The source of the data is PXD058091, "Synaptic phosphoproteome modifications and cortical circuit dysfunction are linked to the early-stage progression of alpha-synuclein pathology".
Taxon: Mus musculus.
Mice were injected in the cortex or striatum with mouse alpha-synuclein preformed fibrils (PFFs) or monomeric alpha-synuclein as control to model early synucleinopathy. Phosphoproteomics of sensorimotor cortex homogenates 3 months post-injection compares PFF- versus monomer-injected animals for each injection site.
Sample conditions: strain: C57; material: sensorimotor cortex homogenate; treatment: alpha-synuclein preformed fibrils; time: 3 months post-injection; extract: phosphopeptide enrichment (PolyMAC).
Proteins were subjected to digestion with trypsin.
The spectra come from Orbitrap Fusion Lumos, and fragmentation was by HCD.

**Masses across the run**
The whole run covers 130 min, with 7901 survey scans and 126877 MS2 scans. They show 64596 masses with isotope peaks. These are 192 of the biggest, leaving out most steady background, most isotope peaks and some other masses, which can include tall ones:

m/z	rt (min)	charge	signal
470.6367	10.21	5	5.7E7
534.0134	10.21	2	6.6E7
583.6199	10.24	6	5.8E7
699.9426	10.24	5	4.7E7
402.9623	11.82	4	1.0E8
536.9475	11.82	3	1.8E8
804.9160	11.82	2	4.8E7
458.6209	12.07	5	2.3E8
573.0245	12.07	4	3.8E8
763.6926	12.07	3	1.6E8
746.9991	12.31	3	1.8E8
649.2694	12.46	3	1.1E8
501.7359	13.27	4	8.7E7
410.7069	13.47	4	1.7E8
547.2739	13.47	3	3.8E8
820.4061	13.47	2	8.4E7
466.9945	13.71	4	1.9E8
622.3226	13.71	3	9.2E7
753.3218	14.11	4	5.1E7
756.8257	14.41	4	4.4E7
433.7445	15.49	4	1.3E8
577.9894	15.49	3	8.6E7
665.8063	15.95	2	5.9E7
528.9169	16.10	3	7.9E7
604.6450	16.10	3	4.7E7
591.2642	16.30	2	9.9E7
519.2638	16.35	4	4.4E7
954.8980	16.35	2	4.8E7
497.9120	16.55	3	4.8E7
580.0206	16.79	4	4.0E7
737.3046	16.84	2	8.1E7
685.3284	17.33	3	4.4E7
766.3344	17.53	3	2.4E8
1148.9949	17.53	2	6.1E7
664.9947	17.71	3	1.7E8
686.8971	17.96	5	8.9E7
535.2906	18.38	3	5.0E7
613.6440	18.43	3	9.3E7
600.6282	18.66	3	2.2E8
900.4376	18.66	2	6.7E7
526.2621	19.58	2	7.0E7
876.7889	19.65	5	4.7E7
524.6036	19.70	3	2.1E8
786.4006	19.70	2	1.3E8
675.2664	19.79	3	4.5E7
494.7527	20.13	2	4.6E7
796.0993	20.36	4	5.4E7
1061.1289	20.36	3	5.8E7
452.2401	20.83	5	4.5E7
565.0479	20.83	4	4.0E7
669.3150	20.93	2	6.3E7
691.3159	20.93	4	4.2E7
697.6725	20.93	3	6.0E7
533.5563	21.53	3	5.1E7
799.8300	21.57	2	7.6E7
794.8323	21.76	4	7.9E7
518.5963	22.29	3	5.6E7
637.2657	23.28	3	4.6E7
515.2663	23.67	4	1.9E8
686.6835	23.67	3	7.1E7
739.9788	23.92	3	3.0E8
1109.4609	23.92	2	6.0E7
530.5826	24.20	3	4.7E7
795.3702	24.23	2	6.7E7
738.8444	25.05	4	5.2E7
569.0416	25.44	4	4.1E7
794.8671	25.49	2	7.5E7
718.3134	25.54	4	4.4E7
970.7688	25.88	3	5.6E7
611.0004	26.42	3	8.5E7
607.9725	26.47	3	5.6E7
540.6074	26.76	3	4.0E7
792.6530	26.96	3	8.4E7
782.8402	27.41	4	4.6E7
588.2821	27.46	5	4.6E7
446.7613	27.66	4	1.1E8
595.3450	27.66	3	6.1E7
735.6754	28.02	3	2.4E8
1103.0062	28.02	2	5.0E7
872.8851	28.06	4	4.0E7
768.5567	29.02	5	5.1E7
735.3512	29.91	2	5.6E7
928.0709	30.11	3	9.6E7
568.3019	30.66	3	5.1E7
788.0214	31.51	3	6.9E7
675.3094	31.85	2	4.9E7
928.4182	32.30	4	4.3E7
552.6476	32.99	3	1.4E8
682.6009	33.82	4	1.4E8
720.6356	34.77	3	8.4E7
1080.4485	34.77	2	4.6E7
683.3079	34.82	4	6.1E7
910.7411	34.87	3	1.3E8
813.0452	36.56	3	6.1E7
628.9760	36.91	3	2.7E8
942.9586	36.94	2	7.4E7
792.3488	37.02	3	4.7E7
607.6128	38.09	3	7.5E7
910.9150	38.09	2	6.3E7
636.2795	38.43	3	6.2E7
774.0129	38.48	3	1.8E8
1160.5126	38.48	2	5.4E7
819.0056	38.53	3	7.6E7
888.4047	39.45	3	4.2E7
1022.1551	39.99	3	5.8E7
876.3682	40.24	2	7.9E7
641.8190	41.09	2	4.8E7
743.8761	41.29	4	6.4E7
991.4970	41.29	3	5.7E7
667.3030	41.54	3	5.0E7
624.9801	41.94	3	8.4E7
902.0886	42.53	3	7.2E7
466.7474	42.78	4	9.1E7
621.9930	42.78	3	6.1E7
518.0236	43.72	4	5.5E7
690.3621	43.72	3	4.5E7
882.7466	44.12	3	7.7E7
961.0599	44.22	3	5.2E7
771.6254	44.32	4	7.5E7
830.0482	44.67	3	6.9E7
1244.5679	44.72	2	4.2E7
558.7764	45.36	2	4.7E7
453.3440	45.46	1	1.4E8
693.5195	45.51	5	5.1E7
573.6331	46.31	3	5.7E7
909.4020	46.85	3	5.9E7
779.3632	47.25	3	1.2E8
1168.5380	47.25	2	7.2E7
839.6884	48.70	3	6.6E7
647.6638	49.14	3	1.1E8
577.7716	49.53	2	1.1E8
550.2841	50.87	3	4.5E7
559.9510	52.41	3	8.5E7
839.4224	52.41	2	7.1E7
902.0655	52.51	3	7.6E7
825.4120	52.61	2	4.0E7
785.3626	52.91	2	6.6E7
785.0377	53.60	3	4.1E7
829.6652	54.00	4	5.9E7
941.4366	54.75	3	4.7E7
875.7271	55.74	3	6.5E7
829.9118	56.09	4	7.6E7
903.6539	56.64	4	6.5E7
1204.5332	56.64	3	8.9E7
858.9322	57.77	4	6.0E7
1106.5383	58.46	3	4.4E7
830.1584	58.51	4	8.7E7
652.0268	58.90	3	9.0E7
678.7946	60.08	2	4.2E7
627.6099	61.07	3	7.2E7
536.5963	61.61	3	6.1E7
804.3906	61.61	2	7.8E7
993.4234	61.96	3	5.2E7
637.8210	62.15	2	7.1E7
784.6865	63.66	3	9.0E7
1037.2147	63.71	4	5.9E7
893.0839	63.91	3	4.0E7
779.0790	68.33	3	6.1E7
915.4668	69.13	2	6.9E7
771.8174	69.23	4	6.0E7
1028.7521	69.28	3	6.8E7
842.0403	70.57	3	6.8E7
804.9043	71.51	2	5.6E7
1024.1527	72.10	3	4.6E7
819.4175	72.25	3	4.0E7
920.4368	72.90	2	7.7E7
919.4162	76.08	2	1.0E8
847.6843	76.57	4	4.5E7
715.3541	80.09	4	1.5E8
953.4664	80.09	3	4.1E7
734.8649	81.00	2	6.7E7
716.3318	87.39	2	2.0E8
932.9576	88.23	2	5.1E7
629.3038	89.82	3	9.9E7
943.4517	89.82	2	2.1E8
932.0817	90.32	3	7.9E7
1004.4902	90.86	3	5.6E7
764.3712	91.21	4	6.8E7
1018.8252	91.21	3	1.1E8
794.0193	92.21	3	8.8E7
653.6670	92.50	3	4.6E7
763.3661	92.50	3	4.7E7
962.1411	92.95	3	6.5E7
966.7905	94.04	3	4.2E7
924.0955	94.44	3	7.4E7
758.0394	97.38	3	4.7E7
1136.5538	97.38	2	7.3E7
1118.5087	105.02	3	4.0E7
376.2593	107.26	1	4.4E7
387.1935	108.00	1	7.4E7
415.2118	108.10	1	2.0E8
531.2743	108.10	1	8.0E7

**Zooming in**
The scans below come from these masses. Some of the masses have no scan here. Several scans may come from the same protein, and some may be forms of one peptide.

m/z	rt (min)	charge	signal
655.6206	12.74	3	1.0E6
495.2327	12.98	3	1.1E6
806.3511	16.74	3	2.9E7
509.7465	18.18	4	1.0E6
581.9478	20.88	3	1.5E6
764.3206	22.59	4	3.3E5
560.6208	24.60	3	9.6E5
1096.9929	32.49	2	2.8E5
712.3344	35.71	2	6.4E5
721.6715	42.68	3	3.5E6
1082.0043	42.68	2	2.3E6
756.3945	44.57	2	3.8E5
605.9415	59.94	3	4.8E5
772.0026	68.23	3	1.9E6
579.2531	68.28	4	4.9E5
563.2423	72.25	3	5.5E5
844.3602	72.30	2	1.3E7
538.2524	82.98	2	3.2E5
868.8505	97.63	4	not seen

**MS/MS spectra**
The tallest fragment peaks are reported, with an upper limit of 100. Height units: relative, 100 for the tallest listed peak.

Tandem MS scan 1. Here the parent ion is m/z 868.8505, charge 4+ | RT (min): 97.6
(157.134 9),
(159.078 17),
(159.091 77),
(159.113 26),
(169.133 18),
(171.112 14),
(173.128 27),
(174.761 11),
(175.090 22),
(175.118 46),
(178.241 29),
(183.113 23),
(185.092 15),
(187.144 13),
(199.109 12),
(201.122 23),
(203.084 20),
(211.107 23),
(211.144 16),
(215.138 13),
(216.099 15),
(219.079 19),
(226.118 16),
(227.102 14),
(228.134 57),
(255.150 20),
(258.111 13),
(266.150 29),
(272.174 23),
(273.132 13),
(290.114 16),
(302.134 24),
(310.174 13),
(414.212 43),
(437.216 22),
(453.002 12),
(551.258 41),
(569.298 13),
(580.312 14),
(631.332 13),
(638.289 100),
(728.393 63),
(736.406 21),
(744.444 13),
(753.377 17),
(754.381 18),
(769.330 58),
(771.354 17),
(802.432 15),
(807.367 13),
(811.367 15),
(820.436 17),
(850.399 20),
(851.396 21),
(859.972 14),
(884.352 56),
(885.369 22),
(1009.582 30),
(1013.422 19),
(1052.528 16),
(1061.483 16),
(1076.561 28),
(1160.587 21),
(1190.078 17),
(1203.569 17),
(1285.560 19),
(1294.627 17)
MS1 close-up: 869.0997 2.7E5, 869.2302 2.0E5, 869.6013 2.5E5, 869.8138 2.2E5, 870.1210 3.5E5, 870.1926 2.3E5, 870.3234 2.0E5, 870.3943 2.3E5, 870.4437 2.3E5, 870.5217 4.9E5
Peak annotations:
* 175.118 = y1
* 437.216 = y3
* 551.258 = y4
* 638.289 = y5
* 769.330 = y6
* 884.352 = y7
* 228.134 = b2
* 414.212 = b3
* 211.107 = b2-NH3
* 159.091 = immonium W
Likeliest peptide: LNWLS[Phospho]VDFNNWKDWEDDSDEDMSNFDR [45%]; alternatively LNWLSVDFNNWKDWEDDS[Phospho]DEDMSNFDR [45%]
The doubt is over which residue is modified.

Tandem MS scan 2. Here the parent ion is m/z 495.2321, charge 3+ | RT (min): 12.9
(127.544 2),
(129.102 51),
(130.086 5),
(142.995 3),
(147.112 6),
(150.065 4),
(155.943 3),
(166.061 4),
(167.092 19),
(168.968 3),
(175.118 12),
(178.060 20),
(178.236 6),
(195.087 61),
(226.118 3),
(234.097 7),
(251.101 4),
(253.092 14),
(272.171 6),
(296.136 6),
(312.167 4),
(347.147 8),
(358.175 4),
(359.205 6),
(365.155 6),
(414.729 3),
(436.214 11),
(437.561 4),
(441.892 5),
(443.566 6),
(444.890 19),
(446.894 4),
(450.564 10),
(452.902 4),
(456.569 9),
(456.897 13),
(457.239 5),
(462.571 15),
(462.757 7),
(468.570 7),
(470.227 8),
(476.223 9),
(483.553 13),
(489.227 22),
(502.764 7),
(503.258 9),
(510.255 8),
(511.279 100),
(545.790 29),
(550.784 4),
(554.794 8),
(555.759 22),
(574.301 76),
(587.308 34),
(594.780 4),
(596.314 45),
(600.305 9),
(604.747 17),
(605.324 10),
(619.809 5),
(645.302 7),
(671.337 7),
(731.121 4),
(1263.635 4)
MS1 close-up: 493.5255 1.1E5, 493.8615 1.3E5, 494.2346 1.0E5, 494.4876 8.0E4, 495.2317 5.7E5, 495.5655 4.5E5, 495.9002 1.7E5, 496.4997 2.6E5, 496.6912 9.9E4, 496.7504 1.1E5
Peak annotations: none
Likeliest peptide: no peptide assigned

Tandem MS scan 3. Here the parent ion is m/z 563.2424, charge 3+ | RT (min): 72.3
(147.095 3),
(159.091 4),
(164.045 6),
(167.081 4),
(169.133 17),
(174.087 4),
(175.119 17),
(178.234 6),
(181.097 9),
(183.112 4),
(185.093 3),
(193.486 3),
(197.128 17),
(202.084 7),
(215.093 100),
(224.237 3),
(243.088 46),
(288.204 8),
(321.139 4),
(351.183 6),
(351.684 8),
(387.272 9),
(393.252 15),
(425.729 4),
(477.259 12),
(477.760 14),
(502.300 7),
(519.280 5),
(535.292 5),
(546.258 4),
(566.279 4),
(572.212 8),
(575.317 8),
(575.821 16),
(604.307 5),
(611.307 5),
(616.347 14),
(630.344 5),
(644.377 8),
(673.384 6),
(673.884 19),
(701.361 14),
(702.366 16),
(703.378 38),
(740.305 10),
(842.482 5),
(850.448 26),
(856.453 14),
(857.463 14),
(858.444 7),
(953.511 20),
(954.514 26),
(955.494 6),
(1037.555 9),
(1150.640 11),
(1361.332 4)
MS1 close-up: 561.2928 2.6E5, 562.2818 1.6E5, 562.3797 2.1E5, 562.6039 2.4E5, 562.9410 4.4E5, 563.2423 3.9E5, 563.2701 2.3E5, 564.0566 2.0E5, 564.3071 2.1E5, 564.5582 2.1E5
Peak annotations:
* 175.119 = y1
* 288.204 = y2
* 387.272 = y3
* 502.300 = y4
* 616.347 = y5
* 703.378 = y6
* 850.448 = y7
* 425.729 = y7++
* 202.084 = b2
* 572.212 = b5-H3PO4
* 740.305 = b7-H3PO4
* 174.087 = a2
* 159.091 = immonium W
Likeliest peptide: NSWDS[Phospho]PAFSNDVIR [98%]

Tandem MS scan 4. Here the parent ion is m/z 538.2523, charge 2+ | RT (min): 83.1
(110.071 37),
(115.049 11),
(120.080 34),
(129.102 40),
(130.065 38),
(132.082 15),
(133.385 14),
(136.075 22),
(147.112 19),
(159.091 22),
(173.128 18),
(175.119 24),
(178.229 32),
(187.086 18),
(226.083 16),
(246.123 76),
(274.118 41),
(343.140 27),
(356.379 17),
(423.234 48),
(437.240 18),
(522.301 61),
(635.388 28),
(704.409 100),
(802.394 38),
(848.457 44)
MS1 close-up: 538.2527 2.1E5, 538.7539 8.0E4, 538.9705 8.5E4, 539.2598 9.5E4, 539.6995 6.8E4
Peak annotations:
* 175.119 = y1
* 423.234 = y3
* 522.301 = y4
* 635.388 = y5
* 274.118 = b2
* 704.409 = y6-H3PO4
* 343.140 = b3-H3PO4
* 246.123 = a2
* 120.080 = immonium F
* 159.091 = immonium W
Likeliest peptide: SWS[Phospho]LVTFR [99%]

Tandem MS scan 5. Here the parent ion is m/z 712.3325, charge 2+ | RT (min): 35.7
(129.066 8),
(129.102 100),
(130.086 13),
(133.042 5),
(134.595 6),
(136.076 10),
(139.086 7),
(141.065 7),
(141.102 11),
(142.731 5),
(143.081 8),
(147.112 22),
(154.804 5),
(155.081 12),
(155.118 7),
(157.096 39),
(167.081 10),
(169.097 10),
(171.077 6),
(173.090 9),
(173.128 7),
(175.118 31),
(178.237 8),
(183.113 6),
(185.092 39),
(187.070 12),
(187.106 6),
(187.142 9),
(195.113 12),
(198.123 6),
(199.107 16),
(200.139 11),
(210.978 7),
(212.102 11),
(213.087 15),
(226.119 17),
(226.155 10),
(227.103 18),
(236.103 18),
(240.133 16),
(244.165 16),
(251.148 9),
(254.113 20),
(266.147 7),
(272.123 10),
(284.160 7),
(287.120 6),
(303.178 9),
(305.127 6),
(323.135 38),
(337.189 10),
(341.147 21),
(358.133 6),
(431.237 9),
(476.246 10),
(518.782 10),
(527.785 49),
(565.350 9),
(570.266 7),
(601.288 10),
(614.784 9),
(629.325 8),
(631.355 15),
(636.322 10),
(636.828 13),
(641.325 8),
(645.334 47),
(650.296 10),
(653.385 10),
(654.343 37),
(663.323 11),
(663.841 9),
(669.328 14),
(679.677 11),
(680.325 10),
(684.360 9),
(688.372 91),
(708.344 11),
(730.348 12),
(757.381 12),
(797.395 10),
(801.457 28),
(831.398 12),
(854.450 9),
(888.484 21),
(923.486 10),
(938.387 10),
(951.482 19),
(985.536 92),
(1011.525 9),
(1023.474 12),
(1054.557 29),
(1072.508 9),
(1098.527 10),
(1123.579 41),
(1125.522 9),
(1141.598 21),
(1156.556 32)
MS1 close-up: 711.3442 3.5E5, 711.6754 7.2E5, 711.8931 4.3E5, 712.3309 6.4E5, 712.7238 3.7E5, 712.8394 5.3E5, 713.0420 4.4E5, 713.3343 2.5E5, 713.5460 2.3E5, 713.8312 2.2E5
Peak annotations:
* 175.118 = y1
* 303.178 = y2
* 431.237 = y3
* 631.355 = y5
* 688.372 = y6
* 801.457 = y7
* 888.484 = y8
* 985.536 = y9
* 185.092 = b2
* 272.123 = b3
* 1054.557 = y10-H3PO4
* 527.785 = y10-H3PO4++
* 1141.598 = y11-H3PO4
* 167.081 = b2-H2O
* 254.113 = b3-H2O
* 341.147 = b4-H3PO4
* 157.096 = a2
Likeliest peptide: SPSS[Phospho]PSLGSLQQR [99%]

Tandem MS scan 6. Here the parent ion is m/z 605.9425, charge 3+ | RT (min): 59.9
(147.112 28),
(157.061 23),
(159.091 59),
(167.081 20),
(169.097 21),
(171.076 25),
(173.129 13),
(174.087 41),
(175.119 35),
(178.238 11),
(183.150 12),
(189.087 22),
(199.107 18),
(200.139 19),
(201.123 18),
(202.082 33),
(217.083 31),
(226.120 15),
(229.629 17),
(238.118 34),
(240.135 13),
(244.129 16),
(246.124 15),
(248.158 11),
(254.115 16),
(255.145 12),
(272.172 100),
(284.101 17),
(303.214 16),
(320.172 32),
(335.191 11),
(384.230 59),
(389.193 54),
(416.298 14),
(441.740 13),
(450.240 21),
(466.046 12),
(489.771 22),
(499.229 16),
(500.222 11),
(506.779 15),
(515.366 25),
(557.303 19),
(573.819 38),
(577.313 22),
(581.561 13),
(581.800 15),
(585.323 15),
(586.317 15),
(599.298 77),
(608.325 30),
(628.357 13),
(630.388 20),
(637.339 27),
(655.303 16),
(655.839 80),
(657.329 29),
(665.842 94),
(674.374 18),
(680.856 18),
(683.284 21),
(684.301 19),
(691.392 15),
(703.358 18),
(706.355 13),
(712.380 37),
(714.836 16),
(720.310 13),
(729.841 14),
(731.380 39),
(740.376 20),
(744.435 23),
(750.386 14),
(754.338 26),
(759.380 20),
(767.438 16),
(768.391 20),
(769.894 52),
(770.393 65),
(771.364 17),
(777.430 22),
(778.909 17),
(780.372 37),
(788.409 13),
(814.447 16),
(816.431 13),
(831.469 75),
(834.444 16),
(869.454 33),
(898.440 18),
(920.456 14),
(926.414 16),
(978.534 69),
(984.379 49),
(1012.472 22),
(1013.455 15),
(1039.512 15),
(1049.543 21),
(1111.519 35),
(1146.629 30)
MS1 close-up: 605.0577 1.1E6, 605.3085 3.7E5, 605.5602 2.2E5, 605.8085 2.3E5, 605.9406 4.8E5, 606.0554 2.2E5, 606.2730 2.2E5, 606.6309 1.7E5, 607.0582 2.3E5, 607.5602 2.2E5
Relative to scan 3, this peptide measures about 128.10 Da heavier. Shared peaks include that scan's b2. Moved by the same mass: that scan's y1 to 303.214 (y2 here), y2 to 416.298 (y3 here), y3 to 515.366 (y4 here), y4 to 630.388 (y5 here), y5 to 744.435 (y6 here).
Peak annotations:
* 147.112 = y1
* 303.214 = y2
* 416.298 = y3
* 515.366 = y4
* 630.388 = y5
* 744.435 = y6
* 831.469 = y7
* 978.534 = y8
* 489.771 = y8++
* 1146.629 = y10
* 573.819 = y10++
* 714.836 = y12++
* 202.082 = b2
* 200.139 = y3-NH3++
* 814.447 = y7-NH3
* 608.325 = y11-H3PO4++
* 665.842 = y12-H3PO4++
* 174.087 = a2
* 159.091 = immonium W
Likeliest peptide: NSWDS[Phospho]PAFSNDVIRK [99%]

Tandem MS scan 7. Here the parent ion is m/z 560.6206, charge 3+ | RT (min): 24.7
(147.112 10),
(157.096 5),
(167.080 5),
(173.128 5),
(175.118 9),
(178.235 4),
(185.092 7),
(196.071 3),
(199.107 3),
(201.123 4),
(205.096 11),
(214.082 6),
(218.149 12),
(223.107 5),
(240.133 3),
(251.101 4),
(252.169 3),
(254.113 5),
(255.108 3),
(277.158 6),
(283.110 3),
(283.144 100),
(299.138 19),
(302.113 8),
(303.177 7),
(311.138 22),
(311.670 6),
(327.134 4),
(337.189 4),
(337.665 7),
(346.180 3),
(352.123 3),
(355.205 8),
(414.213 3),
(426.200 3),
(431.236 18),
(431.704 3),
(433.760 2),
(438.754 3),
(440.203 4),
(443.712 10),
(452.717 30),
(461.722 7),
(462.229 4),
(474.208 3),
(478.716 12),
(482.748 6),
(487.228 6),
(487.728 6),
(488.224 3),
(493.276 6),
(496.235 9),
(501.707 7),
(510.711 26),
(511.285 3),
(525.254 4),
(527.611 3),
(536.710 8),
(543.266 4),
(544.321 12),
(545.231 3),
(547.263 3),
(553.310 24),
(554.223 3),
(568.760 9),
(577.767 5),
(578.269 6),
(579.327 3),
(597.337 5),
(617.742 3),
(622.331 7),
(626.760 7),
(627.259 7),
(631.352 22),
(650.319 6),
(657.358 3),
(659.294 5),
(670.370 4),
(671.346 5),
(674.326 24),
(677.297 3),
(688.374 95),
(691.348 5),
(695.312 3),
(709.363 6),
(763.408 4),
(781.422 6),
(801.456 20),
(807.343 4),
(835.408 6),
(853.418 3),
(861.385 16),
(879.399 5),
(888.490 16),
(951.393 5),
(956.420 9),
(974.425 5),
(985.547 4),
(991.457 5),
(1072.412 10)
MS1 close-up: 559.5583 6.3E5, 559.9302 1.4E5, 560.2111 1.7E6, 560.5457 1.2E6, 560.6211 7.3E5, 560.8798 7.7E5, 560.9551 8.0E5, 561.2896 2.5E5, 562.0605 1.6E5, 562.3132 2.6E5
Against scan 5, this peptide measures about 256.19 Da heavier. The peaks in common include that scan's y1, y2, y3, y5, y6, y7, y8 and y9.
Peak annotations:
* 175.118 = y1
* 303.177 = y2
* 431.236 = y3
* 544.321 = y4
* 631.352 = y5
* 688.374 = y6
* 801.456 = y7
* 888.490 = y8
* 985.547 = y9
* 493.276 = y9++
* 695.312 = b6
* 879.399 = b8
* 440.203 = b8++
* 525.254 = b10++
* 414.213 = y3-NH3
* 670.370 = y6-H2O
* 671.346 = y6-NH3
* 597.337 = b6-H3PO4
* 677.297 = b6-H2O
* 781.422 = b8-H3PO4
* 861.385 = b8-H2O
* 488.224 = b9-NH3++
Likeliest peptide: KKS[Phospho]PSSPSLGSLQQR [70%]; alternatively KKSPSS[Phospho]PSLGSLQQR [20%]; alternatively KKSPS[Phospho]SPSLGSLQQR [10%]
The doubt is over which residue is modified.

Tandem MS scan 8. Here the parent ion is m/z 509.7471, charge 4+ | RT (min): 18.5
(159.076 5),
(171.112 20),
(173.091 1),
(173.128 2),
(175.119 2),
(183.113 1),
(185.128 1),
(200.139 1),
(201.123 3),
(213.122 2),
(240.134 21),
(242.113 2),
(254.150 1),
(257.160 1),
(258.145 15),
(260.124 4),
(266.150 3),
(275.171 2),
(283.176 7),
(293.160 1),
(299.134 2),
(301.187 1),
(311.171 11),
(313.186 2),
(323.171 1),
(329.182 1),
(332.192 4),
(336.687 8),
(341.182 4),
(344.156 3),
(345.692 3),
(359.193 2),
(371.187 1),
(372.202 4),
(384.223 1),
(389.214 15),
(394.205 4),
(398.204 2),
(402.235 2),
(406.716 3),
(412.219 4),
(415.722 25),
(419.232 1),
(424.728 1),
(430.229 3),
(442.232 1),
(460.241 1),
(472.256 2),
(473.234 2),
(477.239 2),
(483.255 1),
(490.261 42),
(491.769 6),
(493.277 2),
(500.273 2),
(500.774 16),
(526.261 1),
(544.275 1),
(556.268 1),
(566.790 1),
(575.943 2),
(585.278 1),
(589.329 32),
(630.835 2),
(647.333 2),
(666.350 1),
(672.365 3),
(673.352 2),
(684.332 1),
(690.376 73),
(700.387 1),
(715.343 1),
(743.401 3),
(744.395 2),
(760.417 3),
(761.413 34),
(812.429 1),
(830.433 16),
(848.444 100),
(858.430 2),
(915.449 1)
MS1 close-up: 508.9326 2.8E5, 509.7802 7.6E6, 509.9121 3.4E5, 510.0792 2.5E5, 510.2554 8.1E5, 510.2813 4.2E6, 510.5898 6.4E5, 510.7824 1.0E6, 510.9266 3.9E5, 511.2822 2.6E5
Peak annotations: none
Likeliest peptide: unassigned
A peptide near this m/z would explain some peaks: GLSATVTGGQK/2 at m/z 509.78, with b2 171.112, b3 258.145, y2 275.171, b4 329.182, y3 332.192, y4 389.214, b5 430.229, y5 490.261, y6 589.329, y7 690.376, y8 761.413, y9 848.444

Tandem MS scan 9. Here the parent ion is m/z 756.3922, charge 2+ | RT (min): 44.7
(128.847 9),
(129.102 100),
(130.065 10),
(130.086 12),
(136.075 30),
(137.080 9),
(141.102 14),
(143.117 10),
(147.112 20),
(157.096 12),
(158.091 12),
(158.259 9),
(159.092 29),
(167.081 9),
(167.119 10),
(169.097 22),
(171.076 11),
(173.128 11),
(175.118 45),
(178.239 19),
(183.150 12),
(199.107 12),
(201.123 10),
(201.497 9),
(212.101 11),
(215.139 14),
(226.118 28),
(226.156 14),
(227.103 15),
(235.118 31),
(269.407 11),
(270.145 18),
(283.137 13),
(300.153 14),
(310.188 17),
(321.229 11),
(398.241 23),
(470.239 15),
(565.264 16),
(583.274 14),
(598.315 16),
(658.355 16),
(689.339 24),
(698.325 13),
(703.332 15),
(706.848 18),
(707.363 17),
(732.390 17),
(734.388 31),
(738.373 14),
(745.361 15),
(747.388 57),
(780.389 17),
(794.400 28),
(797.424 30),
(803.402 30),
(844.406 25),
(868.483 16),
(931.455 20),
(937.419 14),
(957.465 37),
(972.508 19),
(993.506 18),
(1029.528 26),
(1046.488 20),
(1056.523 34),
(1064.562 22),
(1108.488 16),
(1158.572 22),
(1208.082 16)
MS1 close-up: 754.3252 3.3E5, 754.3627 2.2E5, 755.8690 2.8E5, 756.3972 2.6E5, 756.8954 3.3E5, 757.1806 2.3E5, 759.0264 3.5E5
Peak annotations:
* 175.118 = y1
* 707.363 = y7
* 794.400 = y8
* 957.465 = y9
* 1056.523 = y10
* 300.153 = b3
* 993.506 = b9
* 158.091 = y1-NH3
* 470.239 = y9-H2O++
* 598.315 = y11-NH3++
* 747.388 = p-H2O++
* 136.075 = immonium Y
* 137.080 = immonium Y 13C
Likeliest peptide: [Acetyl]-SGLRVYSTSVTGSR [80%]; alternatively none of these [20%]

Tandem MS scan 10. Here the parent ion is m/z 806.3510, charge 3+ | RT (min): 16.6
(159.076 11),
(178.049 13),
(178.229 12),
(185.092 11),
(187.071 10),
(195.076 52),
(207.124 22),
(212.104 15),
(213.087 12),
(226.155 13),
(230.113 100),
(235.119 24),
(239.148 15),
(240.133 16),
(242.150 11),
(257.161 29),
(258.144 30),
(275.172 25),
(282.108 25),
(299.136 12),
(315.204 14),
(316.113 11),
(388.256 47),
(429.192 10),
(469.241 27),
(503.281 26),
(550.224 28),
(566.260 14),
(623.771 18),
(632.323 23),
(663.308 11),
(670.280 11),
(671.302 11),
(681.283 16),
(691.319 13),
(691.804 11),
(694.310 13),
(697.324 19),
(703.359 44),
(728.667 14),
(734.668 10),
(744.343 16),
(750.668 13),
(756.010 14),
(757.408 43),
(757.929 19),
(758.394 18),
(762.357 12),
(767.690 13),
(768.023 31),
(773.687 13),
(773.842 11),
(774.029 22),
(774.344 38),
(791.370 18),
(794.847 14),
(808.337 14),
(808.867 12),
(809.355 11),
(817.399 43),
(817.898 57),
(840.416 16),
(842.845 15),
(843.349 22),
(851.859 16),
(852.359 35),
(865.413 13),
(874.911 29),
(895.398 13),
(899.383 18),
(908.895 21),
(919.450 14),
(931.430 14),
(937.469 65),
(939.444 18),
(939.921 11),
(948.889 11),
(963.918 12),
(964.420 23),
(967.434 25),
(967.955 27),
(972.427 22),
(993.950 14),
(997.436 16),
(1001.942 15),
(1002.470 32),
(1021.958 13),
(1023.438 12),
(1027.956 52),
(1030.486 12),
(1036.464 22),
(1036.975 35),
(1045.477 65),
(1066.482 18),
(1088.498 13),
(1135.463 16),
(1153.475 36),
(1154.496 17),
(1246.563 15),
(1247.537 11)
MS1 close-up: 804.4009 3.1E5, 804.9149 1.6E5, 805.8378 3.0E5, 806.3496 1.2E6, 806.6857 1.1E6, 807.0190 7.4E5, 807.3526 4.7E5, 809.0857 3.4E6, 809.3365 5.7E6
Peak annotations:
* 275.172 = y2
* 388.256 = y3
* 503.281 = y4
* 632.323 = y5
* 703.359 = y6
* 840.416 = y7
* 937.469 = y8
* 469.241 = y8++
* 817.399 = y14++
* 874.911 = y15++
* 230.113 = b2
* 257.161 = y2-H2O
* 258.144 = y2-NH3
* 919.450 = y8-H2O
* 1045.477 = y19-H3PO4++
* 212.104 = b2-H2O
* 213.087 = b2-NH3
* 299.136 = b3-H3PO4
* 899.383 = b9-H3PO4
* 691.804 = b13-H3PO4++
* 908.895 = b17-H3PO4++
* 773.687 = p-H3PO4+++
* 316.113 = internal AED
* 550.224 = internal PHAED
* 663.308 = internal PHAEDL
* 817.898 = y14++ 13C
Likeliest peptide: TQS[Phospho]SGQDGRPQEEPHAEDLQK [65%]; alternatively TQSS[Phospho]GQDGRPQEEPHAEDLQK [30%]
The doubt is over which residue is modified.

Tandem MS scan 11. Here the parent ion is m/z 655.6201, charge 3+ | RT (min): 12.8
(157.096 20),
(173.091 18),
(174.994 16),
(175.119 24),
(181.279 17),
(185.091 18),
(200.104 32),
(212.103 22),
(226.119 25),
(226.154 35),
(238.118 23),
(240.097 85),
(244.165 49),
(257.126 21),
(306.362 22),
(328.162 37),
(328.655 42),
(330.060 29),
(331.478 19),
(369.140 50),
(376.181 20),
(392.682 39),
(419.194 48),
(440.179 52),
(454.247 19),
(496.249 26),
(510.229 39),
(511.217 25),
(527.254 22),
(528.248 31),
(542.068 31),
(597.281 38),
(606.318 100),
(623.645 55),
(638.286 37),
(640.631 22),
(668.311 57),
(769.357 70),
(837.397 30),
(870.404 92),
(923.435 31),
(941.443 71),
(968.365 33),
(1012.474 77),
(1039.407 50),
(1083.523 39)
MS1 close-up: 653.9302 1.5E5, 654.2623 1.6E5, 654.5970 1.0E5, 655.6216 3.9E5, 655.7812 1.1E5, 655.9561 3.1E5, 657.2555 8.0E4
Peak annotations:
* 175.119 = y1
* 968.365 = y8
* 1039.407 = y9
* 257.126 = b2
* 528.248 = b5
* 597.281 = y5-H3PO4
* 668.311 = y6-H3PO4
* 769.357 = y7-H3PO4
* 870.404 = y8-H3PO4
* 941.443 = y9-H3PO4
* 1012.474 = y10-H3PO4
* 1083.523 = y11-H3PO4
* 240.097 = b2-NH3
* 369.140 = b3-NH3
* 440.179 = b4-NH3
* 510.229 = b5-H2O
* 511.217 = b5-NH3
* 638.286 = b6-H2O
* 837.397 = b8-H2O
* 173.091 = internal AT
* 200.104 = internal AQ
* 328.162 = internal AQQ
Likeliest peptide: QQEAAQQAAATTAS[Phospho]EHSR [95%]

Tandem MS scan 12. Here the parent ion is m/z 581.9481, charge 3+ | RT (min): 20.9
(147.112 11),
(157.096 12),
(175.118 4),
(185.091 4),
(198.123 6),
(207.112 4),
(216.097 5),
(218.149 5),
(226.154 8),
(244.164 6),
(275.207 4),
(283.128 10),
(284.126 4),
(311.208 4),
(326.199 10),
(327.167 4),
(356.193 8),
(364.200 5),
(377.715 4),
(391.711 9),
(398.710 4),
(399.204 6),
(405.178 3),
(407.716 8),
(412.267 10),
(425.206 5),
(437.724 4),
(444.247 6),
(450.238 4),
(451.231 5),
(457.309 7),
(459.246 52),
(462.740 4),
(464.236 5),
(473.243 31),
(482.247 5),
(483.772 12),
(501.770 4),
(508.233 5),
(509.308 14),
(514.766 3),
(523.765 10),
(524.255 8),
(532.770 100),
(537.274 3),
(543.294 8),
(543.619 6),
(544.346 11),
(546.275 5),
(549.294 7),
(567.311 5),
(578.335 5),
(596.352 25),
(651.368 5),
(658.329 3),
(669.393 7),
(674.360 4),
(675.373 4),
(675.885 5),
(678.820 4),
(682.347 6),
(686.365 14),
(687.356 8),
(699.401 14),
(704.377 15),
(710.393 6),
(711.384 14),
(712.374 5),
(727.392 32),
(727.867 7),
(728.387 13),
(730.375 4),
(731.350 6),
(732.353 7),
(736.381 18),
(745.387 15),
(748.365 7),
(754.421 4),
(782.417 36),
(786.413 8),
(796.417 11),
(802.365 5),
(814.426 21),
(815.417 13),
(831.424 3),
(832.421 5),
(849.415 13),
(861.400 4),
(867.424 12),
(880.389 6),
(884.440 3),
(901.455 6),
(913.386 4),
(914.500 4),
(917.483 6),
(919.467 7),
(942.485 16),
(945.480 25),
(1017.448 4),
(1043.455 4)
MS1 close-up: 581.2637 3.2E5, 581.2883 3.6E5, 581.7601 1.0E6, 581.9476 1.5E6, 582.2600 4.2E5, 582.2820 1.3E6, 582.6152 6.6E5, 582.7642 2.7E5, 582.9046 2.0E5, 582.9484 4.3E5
Peak annotations:
* 147.112 = y1
* 275.207 = y2
* 1017.448 = y8
* 157.096 = b2
* 412.267 = b4
* 596.352 = b6
* 727.392 = b7
* 364.200 = b7++
* 814.426 = b8
* 407.716 = b8++
* 942.485 = b9
* 457.309 = y4-H3PO4
* 544.346 = y5-H3PO4
* 704.377 = y6-H3PO4
* 913.386 = y7-NH3
* 919.467 = y8-H3PO4
* 745.387 = y13-H3PO4++
* 198.123 = b4-NH3++
* 796.417 = b8-H2O
* 398.710 = b8-H2O++
* 399.204 = b8-NH3++
* 462.740 = b9-H2O++
* 699.401 = a7
* 549.294 = p-H3PO4+++
Likeliest peptide: GVVRPSMSQC[Carbamidomethyl]SS[Phospho]LKK [80%]; alternatively GVVRPSMSQC[Carbamidomethyl]S[Phospho]SLKK [15%]
The doubt is over which residue is modified.

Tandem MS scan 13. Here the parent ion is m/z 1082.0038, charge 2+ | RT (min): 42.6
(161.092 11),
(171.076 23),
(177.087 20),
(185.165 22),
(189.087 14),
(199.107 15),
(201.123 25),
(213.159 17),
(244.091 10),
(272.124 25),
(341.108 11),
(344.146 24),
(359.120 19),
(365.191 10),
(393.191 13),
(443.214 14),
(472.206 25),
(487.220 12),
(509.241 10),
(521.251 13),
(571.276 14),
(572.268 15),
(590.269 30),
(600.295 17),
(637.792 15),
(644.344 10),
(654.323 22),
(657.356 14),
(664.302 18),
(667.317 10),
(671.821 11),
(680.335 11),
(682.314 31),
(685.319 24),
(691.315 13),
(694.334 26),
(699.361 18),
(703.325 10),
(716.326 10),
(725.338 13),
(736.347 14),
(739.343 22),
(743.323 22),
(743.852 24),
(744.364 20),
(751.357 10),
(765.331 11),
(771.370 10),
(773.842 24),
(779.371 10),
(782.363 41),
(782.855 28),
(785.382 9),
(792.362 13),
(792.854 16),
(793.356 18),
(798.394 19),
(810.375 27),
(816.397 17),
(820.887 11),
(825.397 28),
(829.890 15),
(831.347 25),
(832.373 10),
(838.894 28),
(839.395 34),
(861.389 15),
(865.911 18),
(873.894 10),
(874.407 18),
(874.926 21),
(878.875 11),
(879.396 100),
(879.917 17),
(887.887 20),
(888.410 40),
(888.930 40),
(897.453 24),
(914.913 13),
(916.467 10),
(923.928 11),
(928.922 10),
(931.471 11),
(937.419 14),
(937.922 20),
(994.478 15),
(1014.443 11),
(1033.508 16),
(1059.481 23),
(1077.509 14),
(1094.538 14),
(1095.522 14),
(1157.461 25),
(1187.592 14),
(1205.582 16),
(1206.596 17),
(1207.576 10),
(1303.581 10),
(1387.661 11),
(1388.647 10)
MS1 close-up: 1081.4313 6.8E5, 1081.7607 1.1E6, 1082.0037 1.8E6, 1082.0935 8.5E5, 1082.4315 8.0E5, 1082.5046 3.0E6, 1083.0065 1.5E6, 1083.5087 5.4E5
Peak annotations:
* 177.087 = y2
* 189.087 = b2
* 682.314 = b7
* 739.343 = b8
* 810.375 = b9
* 1303.581 = b13
* 716.326 = b14++
* 773.842 = b15++
* 831.347 = b16++
* 887.887 = b17++
* 937.419 = b18++
* 829.890 = y16-NH3++
* 879.917 = y17-H2O++
* 171.076 = b2-H2O
* 272.124 = b3-H2O
* 664.302 = b7-H2O
* 792.362 = b9-H2O
* 879.396 = b10-H3PO4
* 1077.509 = b12-H3PO4
* 1157.461 = b12-H2O
* 1205.582 = b13-H3PO4
* 667.317 = b14-H3PO4++
* 765.331 = b15-NH3++
* 782.363 = b16-H3PO4++
* 838.894 = b17-H3PO4++
* 878.875 = b17-H2O++
* 928.922 = b18-NH3++
* 161.092 = a2
* 654.323 = a7
* 344.146 = internal DDL
* 359.120 = internal QDD
* 393.191 = internal PTGH
* 443.214 = internal DDLV
* 472.206 = internal QDDL
* 521.251 = internal PTGHGA
* 685.319 = internal PTKQDD
* 839.395 = b17-H3PO4++ 13C
* 937.922 = b18++ 13C
Likeliest peptide: TSTPTGHGAS[Phospho]PTKQDDLVISA [95%]

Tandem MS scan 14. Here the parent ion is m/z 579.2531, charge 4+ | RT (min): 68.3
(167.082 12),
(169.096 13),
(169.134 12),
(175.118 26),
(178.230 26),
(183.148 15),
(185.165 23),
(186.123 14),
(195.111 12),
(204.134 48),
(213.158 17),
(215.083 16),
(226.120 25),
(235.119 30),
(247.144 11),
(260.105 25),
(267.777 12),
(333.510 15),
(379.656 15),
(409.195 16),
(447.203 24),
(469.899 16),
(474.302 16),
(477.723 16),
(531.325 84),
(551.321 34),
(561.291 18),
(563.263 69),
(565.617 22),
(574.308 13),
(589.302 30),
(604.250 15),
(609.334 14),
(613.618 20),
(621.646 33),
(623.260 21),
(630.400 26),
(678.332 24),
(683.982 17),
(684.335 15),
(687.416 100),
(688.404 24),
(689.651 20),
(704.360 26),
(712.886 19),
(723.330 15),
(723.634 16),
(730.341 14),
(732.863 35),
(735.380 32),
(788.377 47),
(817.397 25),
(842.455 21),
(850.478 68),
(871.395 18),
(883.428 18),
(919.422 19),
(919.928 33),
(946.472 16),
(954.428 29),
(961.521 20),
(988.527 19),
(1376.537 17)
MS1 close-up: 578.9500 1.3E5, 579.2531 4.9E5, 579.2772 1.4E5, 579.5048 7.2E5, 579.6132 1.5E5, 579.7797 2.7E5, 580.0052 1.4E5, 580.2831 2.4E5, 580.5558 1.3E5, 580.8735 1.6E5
Peak annotations:
* 204.134 = y2
* 730.341 = y6
* 409.195 = y7++
* 954.428 = y8
* 477.723 = y8++
* 704.360 = y12++
* 469.899 = y12+++
* 732.863 = y13++
* 260.105 = b2
* 186.123 = y2-H2O
* 788.377 = y14-H2O++
* 623.260 = b5-H3PO4
Likeliest peptide: MQFS[Phospho]FEGPEKVHSSYFEGK [90%]

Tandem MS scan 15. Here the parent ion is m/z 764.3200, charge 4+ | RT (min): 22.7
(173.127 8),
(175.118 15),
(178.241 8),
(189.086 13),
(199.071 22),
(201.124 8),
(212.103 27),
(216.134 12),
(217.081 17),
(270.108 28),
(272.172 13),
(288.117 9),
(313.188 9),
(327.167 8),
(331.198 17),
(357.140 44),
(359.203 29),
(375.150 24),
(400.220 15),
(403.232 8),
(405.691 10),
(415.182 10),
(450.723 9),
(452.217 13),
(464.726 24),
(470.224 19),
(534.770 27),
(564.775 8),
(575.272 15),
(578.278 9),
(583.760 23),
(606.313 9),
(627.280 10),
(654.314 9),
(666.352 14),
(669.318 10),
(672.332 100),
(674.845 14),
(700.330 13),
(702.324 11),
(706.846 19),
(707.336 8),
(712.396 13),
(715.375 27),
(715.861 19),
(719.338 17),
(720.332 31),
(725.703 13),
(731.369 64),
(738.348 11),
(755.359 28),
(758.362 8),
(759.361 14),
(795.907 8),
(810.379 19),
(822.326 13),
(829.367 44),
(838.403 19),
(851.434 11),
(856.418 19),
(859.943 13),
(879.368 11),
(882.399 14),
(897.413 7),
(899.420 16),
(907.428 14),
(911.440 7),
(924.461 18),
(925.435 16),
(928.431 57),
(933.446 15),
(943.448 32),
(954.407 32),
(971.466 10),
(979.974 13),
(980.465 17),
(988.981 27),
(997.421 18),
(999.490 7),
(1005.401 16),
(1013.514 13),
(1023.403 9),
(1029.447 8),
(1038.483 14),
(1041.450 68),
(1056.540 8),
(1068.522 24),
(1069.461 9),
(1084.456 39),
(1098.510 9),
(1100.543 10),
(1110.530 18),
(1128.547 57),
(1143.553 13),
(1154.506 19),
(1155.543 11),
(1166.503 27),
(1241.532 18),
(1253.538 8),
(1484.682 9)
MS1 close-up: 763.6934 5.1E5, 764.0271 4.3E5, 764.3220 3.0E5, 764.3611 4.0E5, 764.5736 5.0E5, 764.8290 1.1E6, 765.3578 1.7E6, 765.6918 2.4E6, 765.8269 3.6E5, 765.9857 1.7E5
Peak annotations:
* 403.232 = y4
* 719.338 = y7
* 882.399 = y8
* 997.421 = y9
* 1084.456 = y10
* 933.446 = b8
* 879.368 = b16++
* 201.124 = y2-NH3
* 1166.503 = y11-NH3
* 583.760 = y11-NH3++
* 822.326 = b15-NH3++
Likeliest peptide: QETPDHPKEGASSS[Phospho]EPNVSDYNSDNAAK [25%]; alternatively QET[Phospho]PDHPKEGASSSEPNVSDYNSDNAAK [25%]; alternatively QETPDHPKEGAS[Phospho]SSEPNVSDYNSDNAAK [20%]; alternatively QETPDHPKEGASS[Phospho]SEPNVSDYNSDNAAK [15%]
The doubt is over which residue is modified.

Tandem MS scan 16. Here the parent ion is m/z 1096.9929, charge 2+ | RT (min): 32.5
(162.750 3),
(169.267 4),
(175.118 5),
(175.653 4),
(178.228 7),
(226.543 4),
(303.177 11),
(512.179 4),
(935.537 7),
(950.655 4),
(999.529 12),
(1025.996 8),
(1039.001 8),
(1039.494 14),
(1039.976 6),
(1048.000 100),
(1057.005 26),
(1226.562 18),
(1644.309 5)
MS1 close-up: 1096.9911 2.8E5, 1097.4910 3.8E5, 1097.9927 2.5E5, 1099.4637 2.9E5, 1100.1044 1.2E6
Peak annotations:
* 175.118 = y1
* 303.177 = y2
* 1226.562 = y10
* 512.179 = b4
* 1048.000 = p-H3PO4++
Likeliest peptide: S[Phospho]TRSVENLPEC[Carbamidomethyl]GITHEQR [25%]; alternatively STRS[Phospho]VENLPEC[Carbamidomethyl]GITHEQR [20%]; alternatively ST[Phospho]RSVENLPEC[Carbamidomethyl]GITHEQR [10%]; alternatively none of these [45%]
The doubt is over which residue is modified.

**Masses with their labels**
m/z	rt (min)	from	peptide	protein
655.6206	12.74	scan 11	QQEAAQQAAATTAS[Phospho]EHSR	Scn1a
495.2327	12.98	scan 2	unassigned	-
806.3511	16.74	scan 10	TQS[Phospho]SGQDGRPQEEPHAEDLQK (site uncertain)	Pip5k1c
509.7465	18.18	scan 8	unassigned	-
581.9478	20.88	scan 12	GVVRPSMSQC[Carbamidomethyl]SS[Phospho]LKK (site uncertain)	Iqsec1
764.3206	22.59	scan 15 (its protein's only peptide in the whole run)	QETPDHPKEGASSS[Phospho]EPNVSDYNSDNAAK (site uncertain)	Dgkg (rests on one peptide)
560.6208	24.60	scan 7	KKS[Phospho]PSSPSLGSLQQR (site uncertain)	Clip3
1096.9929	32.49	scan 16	S[Phospho]TRSVENLPEC[Carbamidomethyl]GITHEQR (only a guess)	Pi4kb (or a close relative), if the peptide is right
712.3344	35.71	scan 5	SPSS[Phospho]PSLGSLQQR	Clip3
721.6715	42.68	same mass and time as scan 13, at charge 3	TSTPTGHGAS[Phospho]PTKQDDLVISA	Dagla
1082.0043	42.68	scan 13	TSTPTGHGAS[Phospho]PTKQDDLVISA	Dagla
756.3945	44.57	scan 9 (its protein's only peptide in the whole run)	[Acetyl]-SGLRVYSTSVTGSR (uncertain)	Sh3bgrl3, if the peptide is right (rests on one peptide)
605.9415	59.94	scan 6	NSWDS[Phospho]PAFSNDVIRK	Iqsec1
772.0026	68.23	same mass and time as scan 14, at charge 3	MQFS[Phospho]FEGPEKVHSSYFEGK	Iqsec1
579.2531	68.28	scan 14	MQFS[Phospho]FEGPEKVHSSYFEGK	Iqsec1
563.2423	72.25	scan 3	NSWDS[Phospho]PAFSNDVIR	Iqsec1
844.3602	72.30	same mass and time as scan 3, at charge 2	NSWDS[Phospho]PAFSNDVIR	Iqsec1
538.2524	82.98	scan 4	SWS[Phospho]LVTFR	Plec
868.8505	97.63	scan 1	LNWLS[Phospho]VDFNNWKDWEDDSDEDMSNFDR (site uncertain)	Ptges3

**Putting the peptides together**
- Scans 3, 6, 12 and 14: 4 peptides of IQ motif and SEC7 domain-containing protein 1 (Iqsec1, Q8R0S2). These scans cover residues 176-194, 509-523 and 879-893 of its 961 residues.
- Scans 5 and 7: 2 peptides of CAP-Gly domain-containing linker protein 3 (Clip3, B9EHT4). These scans cover residues 397-411 of its 547 residues.